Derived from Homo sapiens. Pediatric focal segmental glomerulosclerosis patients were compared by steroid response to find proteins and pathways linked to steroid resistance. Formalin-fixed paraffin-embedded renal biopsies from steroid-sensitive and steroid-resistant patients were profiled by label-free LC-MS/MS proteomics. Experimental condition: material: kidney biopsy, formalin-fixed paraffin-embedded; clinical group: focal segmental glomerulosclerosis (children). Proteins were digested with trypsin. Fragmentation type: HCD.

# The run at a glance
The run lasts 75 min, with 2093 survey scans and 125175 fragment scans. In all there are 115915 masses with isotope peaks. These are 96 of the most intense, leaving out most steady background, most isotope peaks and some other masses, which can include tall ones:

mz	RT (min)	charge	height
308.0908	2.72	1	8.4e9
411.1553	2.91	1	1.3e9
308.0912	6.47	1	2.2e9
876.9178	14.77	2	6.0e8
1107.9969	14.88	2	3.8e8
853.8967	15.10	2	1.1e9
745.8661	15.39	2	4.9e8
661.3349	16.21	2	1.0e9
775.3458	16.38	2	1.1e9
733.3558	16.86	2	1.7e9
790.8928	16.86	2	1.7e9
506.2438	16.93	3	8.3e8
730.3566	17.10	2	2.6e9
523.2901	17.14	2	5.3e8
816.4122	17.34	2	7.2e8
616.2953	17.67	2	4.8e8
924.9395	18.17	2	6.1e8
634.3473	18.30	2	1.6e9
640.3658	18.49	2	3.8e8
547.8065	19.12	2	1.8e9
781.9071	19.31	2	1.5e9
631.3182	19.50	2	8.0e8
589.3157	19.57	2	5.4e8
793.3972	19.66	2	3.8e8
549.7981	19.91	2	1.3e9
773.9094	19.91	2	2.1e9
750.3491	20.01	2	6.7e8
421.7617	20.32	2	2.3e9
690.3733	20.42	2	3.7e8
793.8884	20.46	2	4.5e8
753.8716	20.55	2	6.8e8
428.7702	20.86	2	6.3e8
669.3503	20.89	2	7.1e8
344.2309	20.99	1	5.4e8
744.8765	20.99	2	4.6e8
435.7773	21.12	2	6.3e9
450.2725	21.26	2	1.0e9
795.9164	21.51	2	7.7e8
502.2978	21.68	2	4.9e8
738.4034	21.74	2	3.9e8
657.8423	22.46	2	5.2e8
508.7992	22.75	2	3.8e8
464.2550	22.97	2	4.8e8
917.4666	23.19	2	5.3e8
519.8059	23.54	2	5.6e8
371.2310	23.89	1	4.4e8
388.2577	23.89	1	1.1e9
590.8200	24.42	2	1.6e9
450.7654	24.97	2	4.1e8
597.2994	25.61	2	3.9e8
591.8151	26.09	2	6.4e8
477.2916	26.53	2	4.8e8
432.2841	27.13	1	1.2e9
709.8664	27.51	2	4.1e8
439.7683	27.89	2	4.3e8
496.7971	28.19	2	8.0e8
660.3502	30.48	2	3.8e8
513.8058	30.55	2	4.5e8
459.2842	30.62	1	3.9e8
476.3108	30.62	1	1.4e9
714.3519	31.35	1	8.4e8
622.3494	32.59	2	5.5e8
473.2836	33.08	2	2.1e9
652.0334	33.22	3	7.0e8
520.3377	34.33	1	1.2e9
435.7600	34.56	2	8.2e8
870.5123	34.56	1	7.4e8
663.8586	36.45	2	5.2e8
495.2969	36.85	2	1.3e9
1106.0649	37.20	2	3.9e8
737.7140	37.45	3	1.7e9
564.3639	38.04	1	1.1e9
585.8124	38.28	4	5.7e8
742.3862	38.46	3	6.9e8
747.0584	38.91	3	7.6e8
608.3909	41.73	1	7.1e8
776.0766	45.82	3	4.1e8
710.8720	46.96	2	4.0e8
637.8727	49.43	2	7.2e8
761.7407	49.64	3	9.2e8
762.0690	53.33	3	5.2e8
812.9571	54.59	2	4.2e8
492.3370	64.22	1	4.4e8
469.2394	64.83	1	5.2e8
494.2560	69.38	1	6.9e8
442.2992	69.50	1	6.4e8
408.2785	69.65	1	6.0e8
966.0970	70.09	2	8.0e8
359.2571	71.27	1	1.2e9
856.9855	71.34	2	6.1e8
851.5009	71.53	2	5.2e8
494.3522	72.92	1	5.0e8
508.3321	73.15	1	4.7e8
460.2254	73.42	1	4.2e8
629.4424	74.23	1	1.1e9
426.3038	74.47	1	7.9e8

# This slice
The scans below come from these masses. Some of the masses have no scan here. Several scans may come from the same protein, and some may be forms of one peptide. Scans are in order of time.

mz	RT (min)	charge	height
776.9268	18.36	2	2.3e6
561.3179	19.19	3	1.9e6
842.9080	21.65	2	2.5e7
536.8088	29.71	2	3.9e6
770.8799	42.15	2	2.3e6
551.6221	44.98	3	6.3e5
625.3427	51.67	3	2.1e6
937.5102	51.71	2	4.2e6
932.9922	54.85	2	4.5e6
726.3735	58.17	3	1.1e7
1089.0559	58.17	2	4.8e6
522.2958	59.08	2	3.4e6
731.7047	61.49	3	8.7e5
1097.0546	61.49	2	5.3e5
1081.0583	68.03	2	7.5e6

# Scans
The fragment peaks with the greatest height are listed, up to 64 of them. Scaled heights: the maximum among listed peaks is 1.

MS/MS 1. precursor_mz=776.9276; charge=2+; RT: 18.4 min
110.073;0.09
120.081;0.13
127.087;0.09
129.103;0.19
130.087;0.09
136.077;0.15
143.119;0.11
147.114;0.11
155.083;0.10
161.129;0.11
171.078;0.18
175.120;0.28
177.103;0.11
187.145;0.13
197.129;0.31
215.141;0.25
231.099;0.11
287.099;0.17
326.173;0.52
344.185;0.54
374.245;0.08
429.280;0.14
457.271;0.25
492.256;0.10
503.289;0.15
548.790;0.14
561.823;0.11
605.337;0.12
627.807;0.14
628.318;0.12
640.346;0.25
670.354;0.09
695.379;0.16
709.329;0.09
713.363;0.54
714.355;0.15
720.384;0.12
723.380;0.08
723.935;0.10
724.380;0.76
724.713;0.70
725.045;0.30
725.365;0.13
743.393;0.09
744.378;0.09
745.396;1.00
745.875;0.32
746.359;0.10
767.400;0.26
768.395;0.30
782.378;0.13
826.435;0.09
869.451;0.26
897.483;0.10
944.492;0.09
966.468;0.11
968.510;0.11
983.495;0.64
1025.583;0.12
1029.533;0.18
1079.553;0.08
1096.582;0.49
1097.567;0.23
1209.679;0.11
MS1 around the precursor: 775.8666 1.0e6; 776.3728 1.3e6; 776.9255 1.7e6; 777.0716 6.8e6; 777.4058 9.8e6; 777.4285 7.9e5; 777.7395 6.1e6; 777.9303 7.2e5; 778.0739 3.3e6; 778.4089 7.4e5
Candidate: LTEIINTQHE(me)NVK
Est. probability: 50%
Could also be: LTEIINTQHENVK(me) (15%); none of these (35%)
The site of the modification is ambiguous.
Assignments, assuming the first: 147.114 is y1+; 503.289 is y4+; 640.346 is y5+; 768.395 is y6+; 869.451 is y7+; 983.495 is y8+; 492.256 is y8++; 1096.582 is y9+; 548.790 is y9++; 1209.679 is y10+; 605.337 is y10++; 720.384 is y12++; 215.141 is b2+; 344.185 is b3+; 457.271 is b4+; 129.103 is y1-H2O+; 130.087 is y1-NH3+; 966.468 is y8-NH3+; 1079.553 is y9-NH3+; 197.129 is b2-H2O+; 326.173 is b3-H2O+; 187.145 is a2+; 110.073 is H immonium

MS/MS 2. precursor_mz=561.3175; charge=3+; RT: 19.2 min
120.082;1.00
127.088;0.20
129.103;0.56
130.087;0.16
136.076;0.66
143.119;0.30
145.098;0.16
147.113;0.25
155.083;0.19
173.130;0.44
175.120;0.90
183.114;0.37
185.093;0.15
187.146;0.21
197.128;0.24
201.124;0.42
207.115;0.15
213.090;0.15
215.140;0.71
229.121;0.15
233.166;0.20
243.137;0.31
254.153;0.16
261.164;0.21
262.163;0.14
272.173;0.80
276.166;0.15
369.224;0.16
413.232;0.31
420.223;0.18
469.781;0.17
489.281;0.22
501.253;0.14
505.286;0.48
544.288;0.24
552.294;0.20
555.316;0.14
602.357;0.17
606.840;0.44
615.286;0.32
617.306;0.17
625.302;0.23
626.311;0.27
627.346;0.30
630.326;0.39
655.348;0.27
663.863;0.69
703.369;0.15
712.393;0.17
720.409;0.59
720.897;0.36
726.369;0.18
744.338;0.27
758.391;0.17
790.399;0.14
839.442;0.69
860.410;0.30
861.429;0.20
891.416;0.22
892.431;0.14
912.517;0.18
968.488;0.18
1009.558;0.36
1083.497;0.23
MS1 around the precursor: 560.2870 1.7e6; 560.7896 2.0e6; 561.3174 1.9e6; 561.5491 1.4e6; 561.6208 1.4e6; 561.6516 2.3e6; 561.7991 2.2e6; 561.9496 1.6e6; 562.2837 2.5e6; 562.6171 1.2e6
Candidate: ELLNGQK(me2)LQGPETAR
Est. probability: 85%
Could also be: none of these (15%)
Assignments: 175.120 is y1+; 630.326 is y6+; 758.391 is y7+; 606.840 is y11++; 663.863 is y12++; 720.409 is y13++; 243.137 is b2+; 655.348 is b6+; 555.316 is b10++; 505.286 is y9-H2O++; 215.140 is a2+

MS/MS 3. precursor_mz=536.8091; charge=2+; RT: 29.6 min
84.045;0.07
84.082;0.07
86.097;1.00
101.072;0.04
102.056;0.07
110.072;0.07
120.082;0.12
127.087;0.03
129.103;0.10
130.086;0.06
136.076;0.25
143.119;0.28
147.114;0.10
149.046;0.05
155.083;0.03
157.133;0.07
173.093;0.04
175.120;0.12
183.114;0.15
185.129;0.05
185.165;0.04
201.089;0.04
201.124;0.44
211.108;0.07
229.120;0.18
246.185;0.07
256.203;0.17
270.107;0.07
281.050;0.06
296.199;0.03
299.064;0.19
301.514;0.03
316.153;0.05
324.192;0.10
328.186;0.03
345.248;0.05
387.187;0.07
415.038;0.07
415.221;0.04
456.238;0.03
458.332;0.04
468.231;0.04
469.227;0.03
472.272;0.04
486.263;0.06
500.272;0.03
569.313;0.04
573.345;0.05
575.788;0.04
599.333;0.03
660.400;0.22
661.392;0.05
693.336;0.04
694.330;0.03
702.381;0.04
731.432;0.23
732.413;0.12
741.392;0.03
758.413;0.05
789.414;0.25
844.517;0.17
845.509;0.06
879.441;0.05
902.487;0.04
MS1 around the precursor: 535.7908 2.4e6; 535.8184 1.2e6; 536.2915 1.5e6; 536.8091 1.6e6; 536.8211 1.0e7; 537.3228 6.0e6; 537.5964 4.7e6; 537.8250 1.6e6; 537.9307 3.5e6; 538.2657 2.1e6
Candidate: (cam)-LISEVIGER
Est. probability: 75%
Could also be: none of these (25%)
Assignments: 175.120 is y1+; 573.345 is y5+; 702.381 is y6+; 789.414 is y7+; 902.487 is y8+; 500.272 is b4+; 599.333 is b5+; 229.120 is y4-NH3++; 143.119 is a1+; 256.203 is a2+; 316.153 is internal SEV; 84.045 is E-H2O immonium; 86.097 is L/I immonium; 102.056 is E immonium

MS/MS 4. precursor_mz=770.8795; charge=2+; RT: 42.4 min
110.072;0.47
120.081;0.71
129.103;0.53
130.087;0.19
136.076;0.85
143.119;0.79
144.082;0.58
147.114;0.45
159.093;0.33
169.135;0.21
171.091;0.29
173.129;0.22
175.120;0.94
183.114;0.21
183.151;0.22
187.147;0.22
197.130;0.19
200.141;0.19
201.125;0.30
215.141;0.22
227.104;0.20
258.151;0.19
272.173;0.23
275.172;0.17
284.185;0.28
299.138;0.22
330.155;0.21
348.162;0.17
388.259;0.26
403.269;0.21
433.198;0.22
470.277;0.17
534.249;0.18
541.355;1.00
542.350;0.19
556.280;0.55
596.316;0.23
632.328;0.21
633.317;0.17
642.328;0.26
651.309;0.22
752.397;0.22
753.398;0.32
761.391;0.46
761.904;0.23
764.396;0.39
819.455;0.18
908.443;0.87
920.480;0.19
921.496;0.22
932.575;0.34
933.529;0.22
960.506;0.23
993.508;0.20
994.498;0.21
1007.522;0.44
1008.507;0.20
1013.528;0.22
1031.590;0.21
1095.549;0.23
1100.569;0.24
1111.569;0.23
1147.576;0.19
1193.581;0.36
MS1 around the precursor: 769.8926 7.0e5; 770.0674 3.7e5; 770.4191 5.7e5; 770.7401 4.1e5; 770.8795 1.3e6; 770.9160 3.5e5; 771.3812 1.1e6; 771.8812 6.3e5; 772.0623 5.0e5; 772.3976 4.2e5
Candidate: unknown

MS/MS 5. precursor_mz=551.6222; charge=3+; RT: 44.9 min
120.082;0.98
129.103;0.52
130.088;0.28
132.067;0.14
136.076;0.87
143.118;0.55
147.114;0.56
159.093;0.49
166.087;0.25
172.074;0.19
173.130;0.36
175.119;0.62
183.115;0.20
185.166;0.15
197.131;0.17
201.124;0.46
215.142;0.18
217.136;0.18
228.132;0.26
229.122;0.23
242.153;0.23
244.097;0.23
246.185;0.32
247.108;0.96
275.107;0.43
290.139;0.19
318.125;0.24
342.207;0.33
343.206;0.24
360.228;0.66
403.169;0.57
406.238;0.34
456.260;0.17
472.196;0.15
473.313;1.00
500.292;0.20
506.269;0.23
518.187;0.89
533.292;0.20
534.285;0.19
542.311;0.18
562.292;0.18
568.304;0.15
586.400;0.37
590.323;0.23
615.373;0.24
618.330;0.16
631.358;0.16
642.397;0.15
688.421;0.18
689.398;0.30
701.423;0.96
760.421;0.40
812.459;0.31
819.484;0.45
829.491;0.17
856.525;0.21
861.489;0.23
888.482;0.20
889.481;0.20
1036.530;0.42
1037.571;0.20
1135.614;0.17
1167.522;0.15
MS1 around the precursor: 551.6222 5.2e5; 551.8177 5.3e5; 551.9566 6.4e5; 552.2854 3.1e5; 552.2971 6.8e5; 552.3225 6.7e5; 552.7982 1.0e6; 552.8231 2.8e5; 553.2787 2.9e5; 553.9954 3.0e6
Candidate: VTMWVFEEDIGGK(me)K
Est. probability: 25%
Could also be: VTMWVFEE(me)DIGGKK (5%); VTMWVFEED(me)IGGKK (5%); none of these (65%)
The site of the modification is ambiguous.
Assignments, assuming the first: 147.114 is y1+; 760.421 is y7+; 1036.530 is y9+; 1135.614 is y10+; 568.304 is y10++; 201.124 is b2+; 129.103 is y1-H2O+; 130.088 is y1-NH3+; 183.115 is b2-H2O+; 173.130 is a2+; 120.082 is F immonium; 159.093 is W immonium

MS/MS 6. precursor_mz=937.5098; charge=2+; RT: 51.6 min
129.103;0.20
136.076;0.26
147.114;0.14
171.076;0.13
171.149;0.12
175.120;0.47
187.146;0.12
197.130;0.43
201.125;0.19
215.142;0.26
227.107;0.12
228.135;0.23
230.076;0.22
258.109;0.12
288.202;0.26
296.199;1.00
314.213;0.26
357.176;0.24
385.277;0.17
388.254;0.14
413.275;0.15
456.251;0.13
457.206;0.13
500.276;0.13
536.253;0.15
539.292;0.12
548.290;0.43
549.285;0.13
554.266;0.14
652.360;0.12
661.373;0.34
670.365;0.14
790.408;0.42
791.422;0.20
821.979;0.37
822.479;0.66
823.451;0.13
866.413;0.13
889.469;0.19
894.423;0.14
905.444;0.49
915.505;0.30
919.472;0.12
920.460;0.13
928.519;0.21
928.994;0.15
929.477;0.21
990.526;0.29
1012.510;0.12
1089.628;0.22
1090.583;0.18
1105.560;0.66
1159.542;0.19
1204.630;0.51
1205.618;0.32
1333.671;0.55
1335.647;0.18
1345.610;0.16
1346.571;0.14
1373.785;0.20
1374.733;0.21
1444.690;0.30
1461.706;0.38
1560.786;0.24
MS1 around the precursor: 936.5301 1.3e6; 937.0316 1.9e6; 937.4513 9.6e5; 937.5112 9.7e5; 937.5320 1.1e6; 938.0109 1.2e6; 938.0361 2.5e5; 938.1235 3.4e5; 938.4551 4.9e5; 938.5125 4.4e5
Candidate: ITVVQEVDTVEIC(cam)GALK
Est. probability: 99%
Assignments: 147.114 is y1+; 388.254 is y4+; 548.290 is y5+; 661.373 is y6+; 790.408 is y7+; 889.469 is y8+; 990.526 is y9+; 1105.560 is y10+; 1204.630 is y11+; 1333.671 is y12+; 1461.706 is y13+; 1560.786 is y14+; 215.142 is b2+; 314.213 is b3+; 413.275 is b4+; 670.365 is b6+; 129.103 is y1-H2O+; 1444.690 is y13-NH3+; 197.130 is b2-H2O+; 296.199 is b3-H2O+; 652.360 is b6-H2O+; 187.146 is a2+; 928.994 is precursor-NH3++; 201.125 is internal TV; 228.135 is internal VQ; 258.109 is internal QE; 357.176 is internal VQE

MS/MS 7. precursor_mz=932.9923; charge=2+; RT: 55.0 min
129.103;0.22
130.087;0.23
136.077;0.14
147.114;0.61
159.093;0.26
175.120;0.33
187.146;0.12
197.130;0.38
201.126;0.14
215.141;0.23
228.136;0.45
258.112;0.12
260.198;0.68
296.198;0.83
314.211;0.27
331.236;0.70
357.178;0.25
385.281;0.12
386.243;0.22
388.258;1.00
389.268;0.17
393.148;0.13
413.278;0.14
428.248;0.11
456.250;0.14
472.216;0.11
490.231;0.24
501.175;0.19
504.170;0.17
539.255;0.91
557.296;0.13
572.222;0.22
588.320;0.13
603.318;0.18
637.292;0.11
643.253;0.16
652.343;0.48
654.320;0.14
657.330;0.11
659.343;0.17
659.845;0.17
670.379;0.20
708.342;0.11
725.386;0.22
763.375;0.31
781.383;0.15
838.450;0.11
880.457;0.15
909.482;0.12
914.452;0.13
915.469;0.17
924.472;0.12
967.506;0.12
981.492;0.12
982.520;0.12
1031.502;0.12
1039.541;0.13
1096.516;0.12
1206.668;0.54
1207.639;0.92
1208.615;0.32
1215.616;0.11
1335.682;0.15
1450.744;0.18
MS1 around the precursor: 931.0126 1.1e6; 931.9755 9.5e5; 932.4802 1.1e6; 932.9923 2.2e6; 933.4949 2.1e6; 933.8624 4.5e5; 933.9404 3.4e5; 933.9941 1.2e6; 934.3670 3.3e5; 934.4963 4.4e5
Against scan 6, the neutral mass is about 9.04 Da lighter. Recurring here: that scan's b2+, b3+, b4+, b6+, y1+ and y4+. Shifted by that mass: that scan's y5+ to 539.255, y6+ to 652.343, y7+ to 781.383, y9+ to 981.492, y10+ to 1096.516.
Candidate: ITVVQEVDTVEIC(triox)GALK
Est. probability: 90%
Assignments: 147.114 is y1+; 260.198 is y2+; 331.236 is y3+; 388.258 is y4+; 539.255 is y5+; 652.343 is y6+; 781.383 is y7+; 880.457 is y8+; 981.492 is y9+; 1096.516 is y10+; 215.141 is b2+; 314.211 is b3+; 413.278 is b4+; 670.379 is b6+; 129.103 is y1-H2O+; 130.087 is y1-NH3+; 763.375 is y7-H2O+; 654.320 is y12-NH3++; 197.130 is b2-H2O+; 296.198 is b3-H2O+; 967.506 is b9-H2O+; 187.146 is a2+; 385.281 is a4+; 924.472 is precursor-NH3++; 201.126 is internal TV; 228.136 is internal VQ; 258.112 is internal QE; 357.178 is internal VQE; 393.148 is internal IC(triox)GA; 456.250 is internal VVQE

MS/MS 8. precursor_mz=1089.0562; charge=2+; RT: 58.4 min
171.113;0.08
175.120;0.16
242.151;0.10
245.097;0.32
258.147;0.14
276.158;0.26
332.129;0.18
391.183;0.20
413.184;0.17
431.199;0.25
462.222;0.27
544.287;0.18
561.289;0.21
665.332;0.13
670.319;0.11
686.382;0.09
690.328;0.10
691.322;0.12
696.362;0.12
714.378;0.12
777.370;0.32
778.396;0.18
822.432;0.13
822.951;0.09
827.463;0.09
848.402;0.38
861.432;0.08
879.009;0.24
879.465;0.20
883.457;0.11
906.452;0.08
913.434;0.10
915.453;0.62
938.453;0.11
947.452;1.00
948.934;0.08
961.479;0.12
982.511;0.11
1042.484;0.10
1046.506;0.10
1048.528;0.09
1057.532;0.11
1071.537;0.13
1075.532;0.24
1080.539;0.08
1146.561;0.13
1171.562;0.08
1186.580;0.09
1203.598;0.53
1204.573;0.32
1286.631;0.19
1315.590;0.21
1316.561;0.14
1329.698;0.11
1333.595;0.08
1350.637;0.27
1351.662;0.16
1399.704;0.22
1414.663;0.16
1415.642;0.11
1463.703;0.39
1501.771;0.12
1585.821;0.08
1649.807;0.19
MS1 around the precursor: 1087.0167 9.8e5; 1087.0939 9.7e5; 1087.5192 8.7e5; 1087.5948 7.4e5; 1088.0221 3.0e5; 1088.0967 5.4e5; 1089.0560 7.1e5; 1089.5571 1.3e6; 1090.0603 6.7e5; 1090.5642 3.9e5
Candidate: LGIPM(ox)SVLM(ox)GANIASEVADEK
Est. probability: 99%
Assignments: 276.158 is y2+; 391.183 is y3+; 462.222 is y4+; 561.289 is y5+; 690.328 is y6+; 777.370 is y7+; 848.402 is y8+; 961.479 is y9+; 1075.532 is y10+; 1146.561 is y11+; 1203.598 is y12+; 1350.637 is y13+; 1463.703 is y14+; 1649.807 is y16+; 947.452 is y18++; 171.113 is b2+; 714.378 is b7+; 827.463 is b8+; 1329.698 is b13+; 258.147 is y2-H2O+; 1057.532 is y10-H2O+; 1186.580 is y12-NH3+; 1286.631 is y13-CH4SO+; 1333.595 is y13-NH3+; 1399.704 is y14-CH4SO+; 1585.821 is y16-CH4SO+; 915.453 is y18-CH4SO++; 938.453 is y18-H2O++; 696.362 is b7-H2O+; 1080.539 is precursor-NH3++; 245.097 is internal PM(ox); 332.129 is internal PM(ox)S; 431.199 is internal PM(ox)SV; 691.322 is internal PM(ox)SVLM(ox)

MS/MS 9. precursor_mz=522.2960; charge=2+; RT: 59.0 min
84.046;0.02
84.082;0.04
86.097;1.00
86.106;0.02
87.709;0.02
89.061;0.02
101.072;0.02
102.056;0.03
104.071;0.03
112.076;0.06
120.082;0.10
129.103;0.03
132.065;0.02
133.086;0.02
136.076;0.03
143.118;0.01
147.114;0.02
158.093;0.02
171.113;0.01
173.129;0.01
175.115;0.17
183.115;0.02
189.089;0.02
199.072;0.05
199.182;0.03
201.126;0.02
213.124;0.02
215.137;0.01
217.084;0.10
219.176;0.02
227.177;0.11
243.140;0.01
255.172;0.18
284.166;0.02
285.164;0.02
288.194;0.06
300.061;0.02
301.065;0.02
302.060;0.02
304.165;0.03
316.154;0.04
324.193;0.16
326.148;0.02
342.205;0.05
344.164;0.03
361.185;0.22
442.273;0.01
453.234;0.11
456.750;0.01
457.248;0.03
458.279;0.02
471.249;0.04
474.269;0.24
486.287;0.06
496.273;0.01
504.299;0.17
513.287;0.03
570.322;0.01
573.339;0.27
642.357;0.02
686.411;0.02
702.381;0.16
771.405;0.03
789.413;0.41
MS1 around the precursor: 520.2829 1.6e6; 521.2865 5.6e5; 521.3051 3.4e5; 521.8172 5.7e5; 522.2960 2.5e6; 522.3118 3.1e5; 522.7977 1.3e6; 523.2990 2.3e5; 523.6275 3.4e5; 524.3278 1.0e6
Candidate: (fo)-LISEVIGER
Est. probability: 85%
Could also be: none of these (15%)
Assignments: 304.165 is y2+; 361.185 is y3+; 474.269 is y4+; 573.339 is y5+; 702.381 is y6+; 789.413 is y7+; 255.172 is b2+; 342.205 is b3+; 471.249 is b4+; 570.322 is b5+; 158.093 is y1-NH3+; 344.164 is y3-NH3+; 457.248 is y4-NH3+; 771.405 is y7-H2O+; 324.193 is b3-H2O+; 453.234 is b4-H2O+; 227.177 is a2+; 513.287 is precursor-H2O++; 143.118 is internal IG-CO; 171.113 is internal IG; 173.129 is internal IS-CO; 183.115 is internal IS-H2O; 189.089 is internal SE-CO; 199.072 is internal SE-H2O; 201.126 is internal IS; 217.084 is internal SE; 316.154 is internal SEV; 84.046 is E-H2O immonium; 86.097 is L/I immonium; 102.056 is E immonium

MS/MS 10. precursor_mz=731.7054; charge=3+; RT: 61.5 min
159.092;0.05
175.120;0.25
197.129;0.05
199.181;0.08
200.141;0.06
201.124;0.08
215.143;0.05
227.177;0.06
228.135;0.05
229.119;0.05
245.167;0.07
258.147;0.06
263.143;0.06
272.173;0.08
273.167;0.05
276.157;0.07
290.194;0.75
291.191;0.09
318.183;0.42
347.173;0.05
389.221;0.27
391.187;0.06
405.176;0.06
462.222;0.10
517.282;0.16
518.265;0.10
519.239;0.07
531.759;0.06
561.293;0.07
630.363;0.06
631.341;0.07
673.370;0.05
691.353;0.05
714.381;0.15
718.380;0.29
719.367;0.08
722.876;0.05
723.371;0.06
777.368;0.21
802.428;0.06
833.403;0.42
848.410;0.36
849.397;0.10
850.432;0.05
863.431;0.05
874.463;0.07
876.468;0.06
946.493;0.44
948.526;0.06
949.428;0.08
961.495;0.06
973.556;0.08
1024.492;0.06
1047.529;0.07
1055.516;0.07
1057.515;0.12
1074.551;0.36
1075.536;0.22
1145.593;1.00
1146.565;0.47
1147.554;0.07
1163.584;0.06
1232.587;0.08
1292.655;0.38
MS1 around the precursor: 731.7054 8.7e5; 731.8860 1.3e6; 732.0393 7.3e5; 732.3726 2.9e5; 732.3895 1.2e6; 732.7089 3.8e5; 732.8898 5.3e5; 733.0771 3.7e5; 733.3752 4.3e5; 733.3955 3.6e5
Against scan 8, this peptide measures about 16.00 Da heavier. The peaks in common include that scan's y3+, y4+, y5+, y7+, y8+, y9+, y10+ and y11+.
Candidate: LGIPM(ox)SVLM(diox)GANIASEVADEK
Est. probability: 70%
Could also be: LGIP(ox)MSVLM(diox)GANIASEVADEK (20%); none of these (10%)
The site of the modification is ambiguous.
Assignments, assuming the first: 276.157 is y2+; 391.187 is y3+; 462.222 is y4+; 561.293 is y5+; 777.368 is y7+; 848.410 is y8+; 961.495 is y9+; 1075.536 is y10+; 1146.565 is y11+; 833.403 is y16++; 714.381 is b7+; 1047.529 is b10+; 1232.587 is b12+; 258.147 is y2-H2O+; 1057.515 is y10-H2O+

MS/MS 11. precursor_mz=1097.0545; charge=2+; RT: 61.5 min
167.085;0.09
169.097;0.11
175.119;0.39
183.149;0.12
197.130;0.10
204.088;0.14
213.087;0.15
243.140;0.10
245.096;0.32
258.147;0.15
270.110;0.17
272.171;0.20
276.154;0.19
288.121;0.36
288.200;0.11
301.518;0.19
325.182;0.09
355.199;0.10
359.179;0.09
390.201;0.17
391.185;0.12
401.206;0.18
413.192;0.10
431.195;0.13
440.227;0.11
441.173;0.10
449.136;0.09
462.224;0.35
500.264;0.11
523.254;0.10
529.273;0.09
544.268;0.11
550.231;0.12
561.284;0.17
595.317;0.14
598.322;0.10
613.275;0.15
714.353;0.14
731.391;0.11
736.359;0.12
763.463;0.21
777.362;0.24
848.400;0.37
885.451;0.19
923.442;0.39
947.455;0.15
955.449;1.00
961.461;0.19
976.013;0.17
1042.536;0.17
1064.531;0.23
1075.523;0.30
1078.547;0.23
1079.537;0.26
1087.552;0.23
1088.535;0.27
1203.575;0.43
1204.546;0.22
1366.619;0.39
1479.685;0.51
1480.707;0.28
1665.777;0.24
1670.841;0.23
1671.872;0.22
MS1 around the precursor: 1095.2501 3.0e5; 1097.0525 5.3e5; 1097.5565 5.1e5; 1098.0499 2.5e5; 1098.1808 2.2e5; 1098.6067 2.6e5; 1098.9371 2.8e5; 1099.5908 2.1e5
Relative to scan 8, this peptide measures about 16.00 Da heavier. Recurring here: scan 8's y2+, y3+, y4+, y5+, y7+, y8+, y10+ and y12+. Shifted by that mass, divided by the ion's charge: scan 8's y13+ to 1366.619, y14+ to 1479.685, y16+ to 1665.777, y18++ to 955.449.
Candidate: LGIPM(ox)SVLM(diox)GANIASEVADEK
Est. probability: 75%
Could also be: LGIP(ox)MSVLM(diox)GANIASEVADEK (15%)
The site of the modification is ambiguous.
Assignments, assuming the first: 276.154 is y2+; 391.185 is y3+; 462.224 is y4+; 561.284 is y5+; 777.362 is y7+; 848.400 is y8+; 1075.523 is y10+; 1203.575 is y12+; 1366.619 is y13+; 1479.685 is y14+; 1665.777 is y16+; 955.449 is y18++; 258.147 is y2-H2O+; 544.268 is y5-NH3+; 923.442 is y18-CH4SO++; 1088.535 is precursor-NH3++; 270.110 is internal ASE-H2O; 288.121 is internal ASE; 401.206 is internal IASE; 431.195 is internal PM(ox)SV

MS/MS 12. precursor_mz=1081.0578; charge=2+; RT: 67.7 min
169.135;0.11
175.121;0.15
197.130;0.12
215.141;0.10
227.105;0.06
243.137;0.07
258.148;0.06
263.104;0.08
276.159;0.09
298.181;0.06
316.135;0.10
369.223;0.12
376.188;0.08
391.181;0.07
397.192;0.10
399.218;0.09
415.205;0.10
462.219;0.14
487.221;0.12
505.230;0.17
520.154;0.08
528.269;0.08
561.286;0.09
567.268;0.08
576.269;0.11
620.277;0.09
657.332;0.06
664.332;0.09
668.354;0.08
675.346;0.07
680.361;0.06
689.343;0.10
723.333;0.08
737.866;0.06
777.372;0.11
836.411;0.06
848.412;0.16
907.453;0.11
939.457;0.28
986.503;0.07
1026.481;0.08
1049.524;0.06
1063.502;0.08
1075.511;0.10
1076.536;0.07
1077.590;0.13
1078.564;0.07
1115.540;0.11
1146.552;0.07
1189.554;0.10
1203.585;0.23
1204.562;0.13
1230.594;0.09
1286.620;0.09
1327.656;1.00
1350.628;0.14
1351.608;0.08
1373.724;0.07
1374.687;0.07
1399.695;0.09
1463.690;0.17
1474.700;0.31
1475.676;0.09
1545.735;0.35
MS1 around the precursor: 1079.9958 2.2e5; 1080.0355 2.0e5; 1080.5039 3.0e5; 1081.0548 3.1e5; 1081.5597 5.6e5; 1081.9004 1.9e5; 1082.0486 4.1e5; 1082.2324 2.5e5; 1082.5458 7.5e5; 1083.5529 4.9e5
Against scan 8, this peptide measures about 16.00 Da lighter. Recurring here: scan 8's y5+, y7+, y8+, y10+, y11+, y12+, y13+ and y14+. Shifted by that mass, divided by the ion's charge: scan 8's y18++ to 939.457.
Candidate: LGIPMSVLM(ox)GANIASEVADEK
Est. probability: 99%
Assignments: 276.159 is y2+; 391.181 is y3+; 462.219 is y4+; 561.286 is y5+; 777.372 is y7+; 848.412 is y8+; 1075.511 is y10+; 1146.552 is y11+; 1203.585 is y12+; 1350.628 is y13+; 1463.690 is y14+; 939.457 is y18++; 258.148 is y2-H2O+; 1286.620 is y13-CH4SO+; 1545.735 is y15-NH3+; 907.453 is y18-CH4SO++

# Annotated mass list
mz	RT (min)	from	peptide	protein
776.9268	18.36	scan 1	LTEIINTQHE(me)NVK (only a guess)	GPD1, if the peptide is right
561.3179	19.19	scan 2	ELLNGQK(me2)LQGPETAR	GPD1
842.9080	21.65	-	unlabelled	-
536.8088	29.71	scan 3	(cam)-LISEVIGER (uncertain)	GPD1, if the peptide is right
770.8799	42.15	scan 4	unlabelled	-
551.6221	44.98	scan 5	VTMWVFEEDIGGK(me)K (only a guess)	GPD1, if the peptide is right
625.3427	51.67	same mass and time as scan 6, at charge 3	ITVVQEVDTVEIC(cam)GALK	GPD1
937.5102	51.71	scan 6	ITVVQEVDTVEIC(cam)GALK	GPD1
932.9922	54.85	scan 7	ITVVQEVDTVEIC(triox)GALK	GPD1
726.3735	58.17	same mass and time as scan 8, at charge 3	LGIPM(ox)SVLM(ox)GANIASEVADEK	GPD1
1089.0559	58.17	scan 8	LGIPM(ox)SVLM(ox)GANIASEVADEK	GPD1
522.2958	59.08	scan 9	(fo)-LISEVIGER	GPD1
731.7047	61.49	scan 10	LGIPM(ox)SVLM(diox)GANIASEVADEK (site uncertain)	GPD1
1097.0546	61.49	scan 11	LGIPM(ox)SVLM(diox)GANIASEVADEK (site uncertain)	GPD1
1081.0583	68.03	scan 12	LGIPMSVLM(ox)GANIASEVADEK	GPD1

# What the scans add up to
- Scans 2, 6, 7, 8, 9, 10, 11 and 12: 4 peptides of Glycerol-3-phosphate dehydrogenase [NAD(+)], cytoplasmic (GPD1, P21695). These scans cover residues 131-160, 188-204 and 290-304 of its 349 residues. Scans 1, 3 and 5 may belong here too.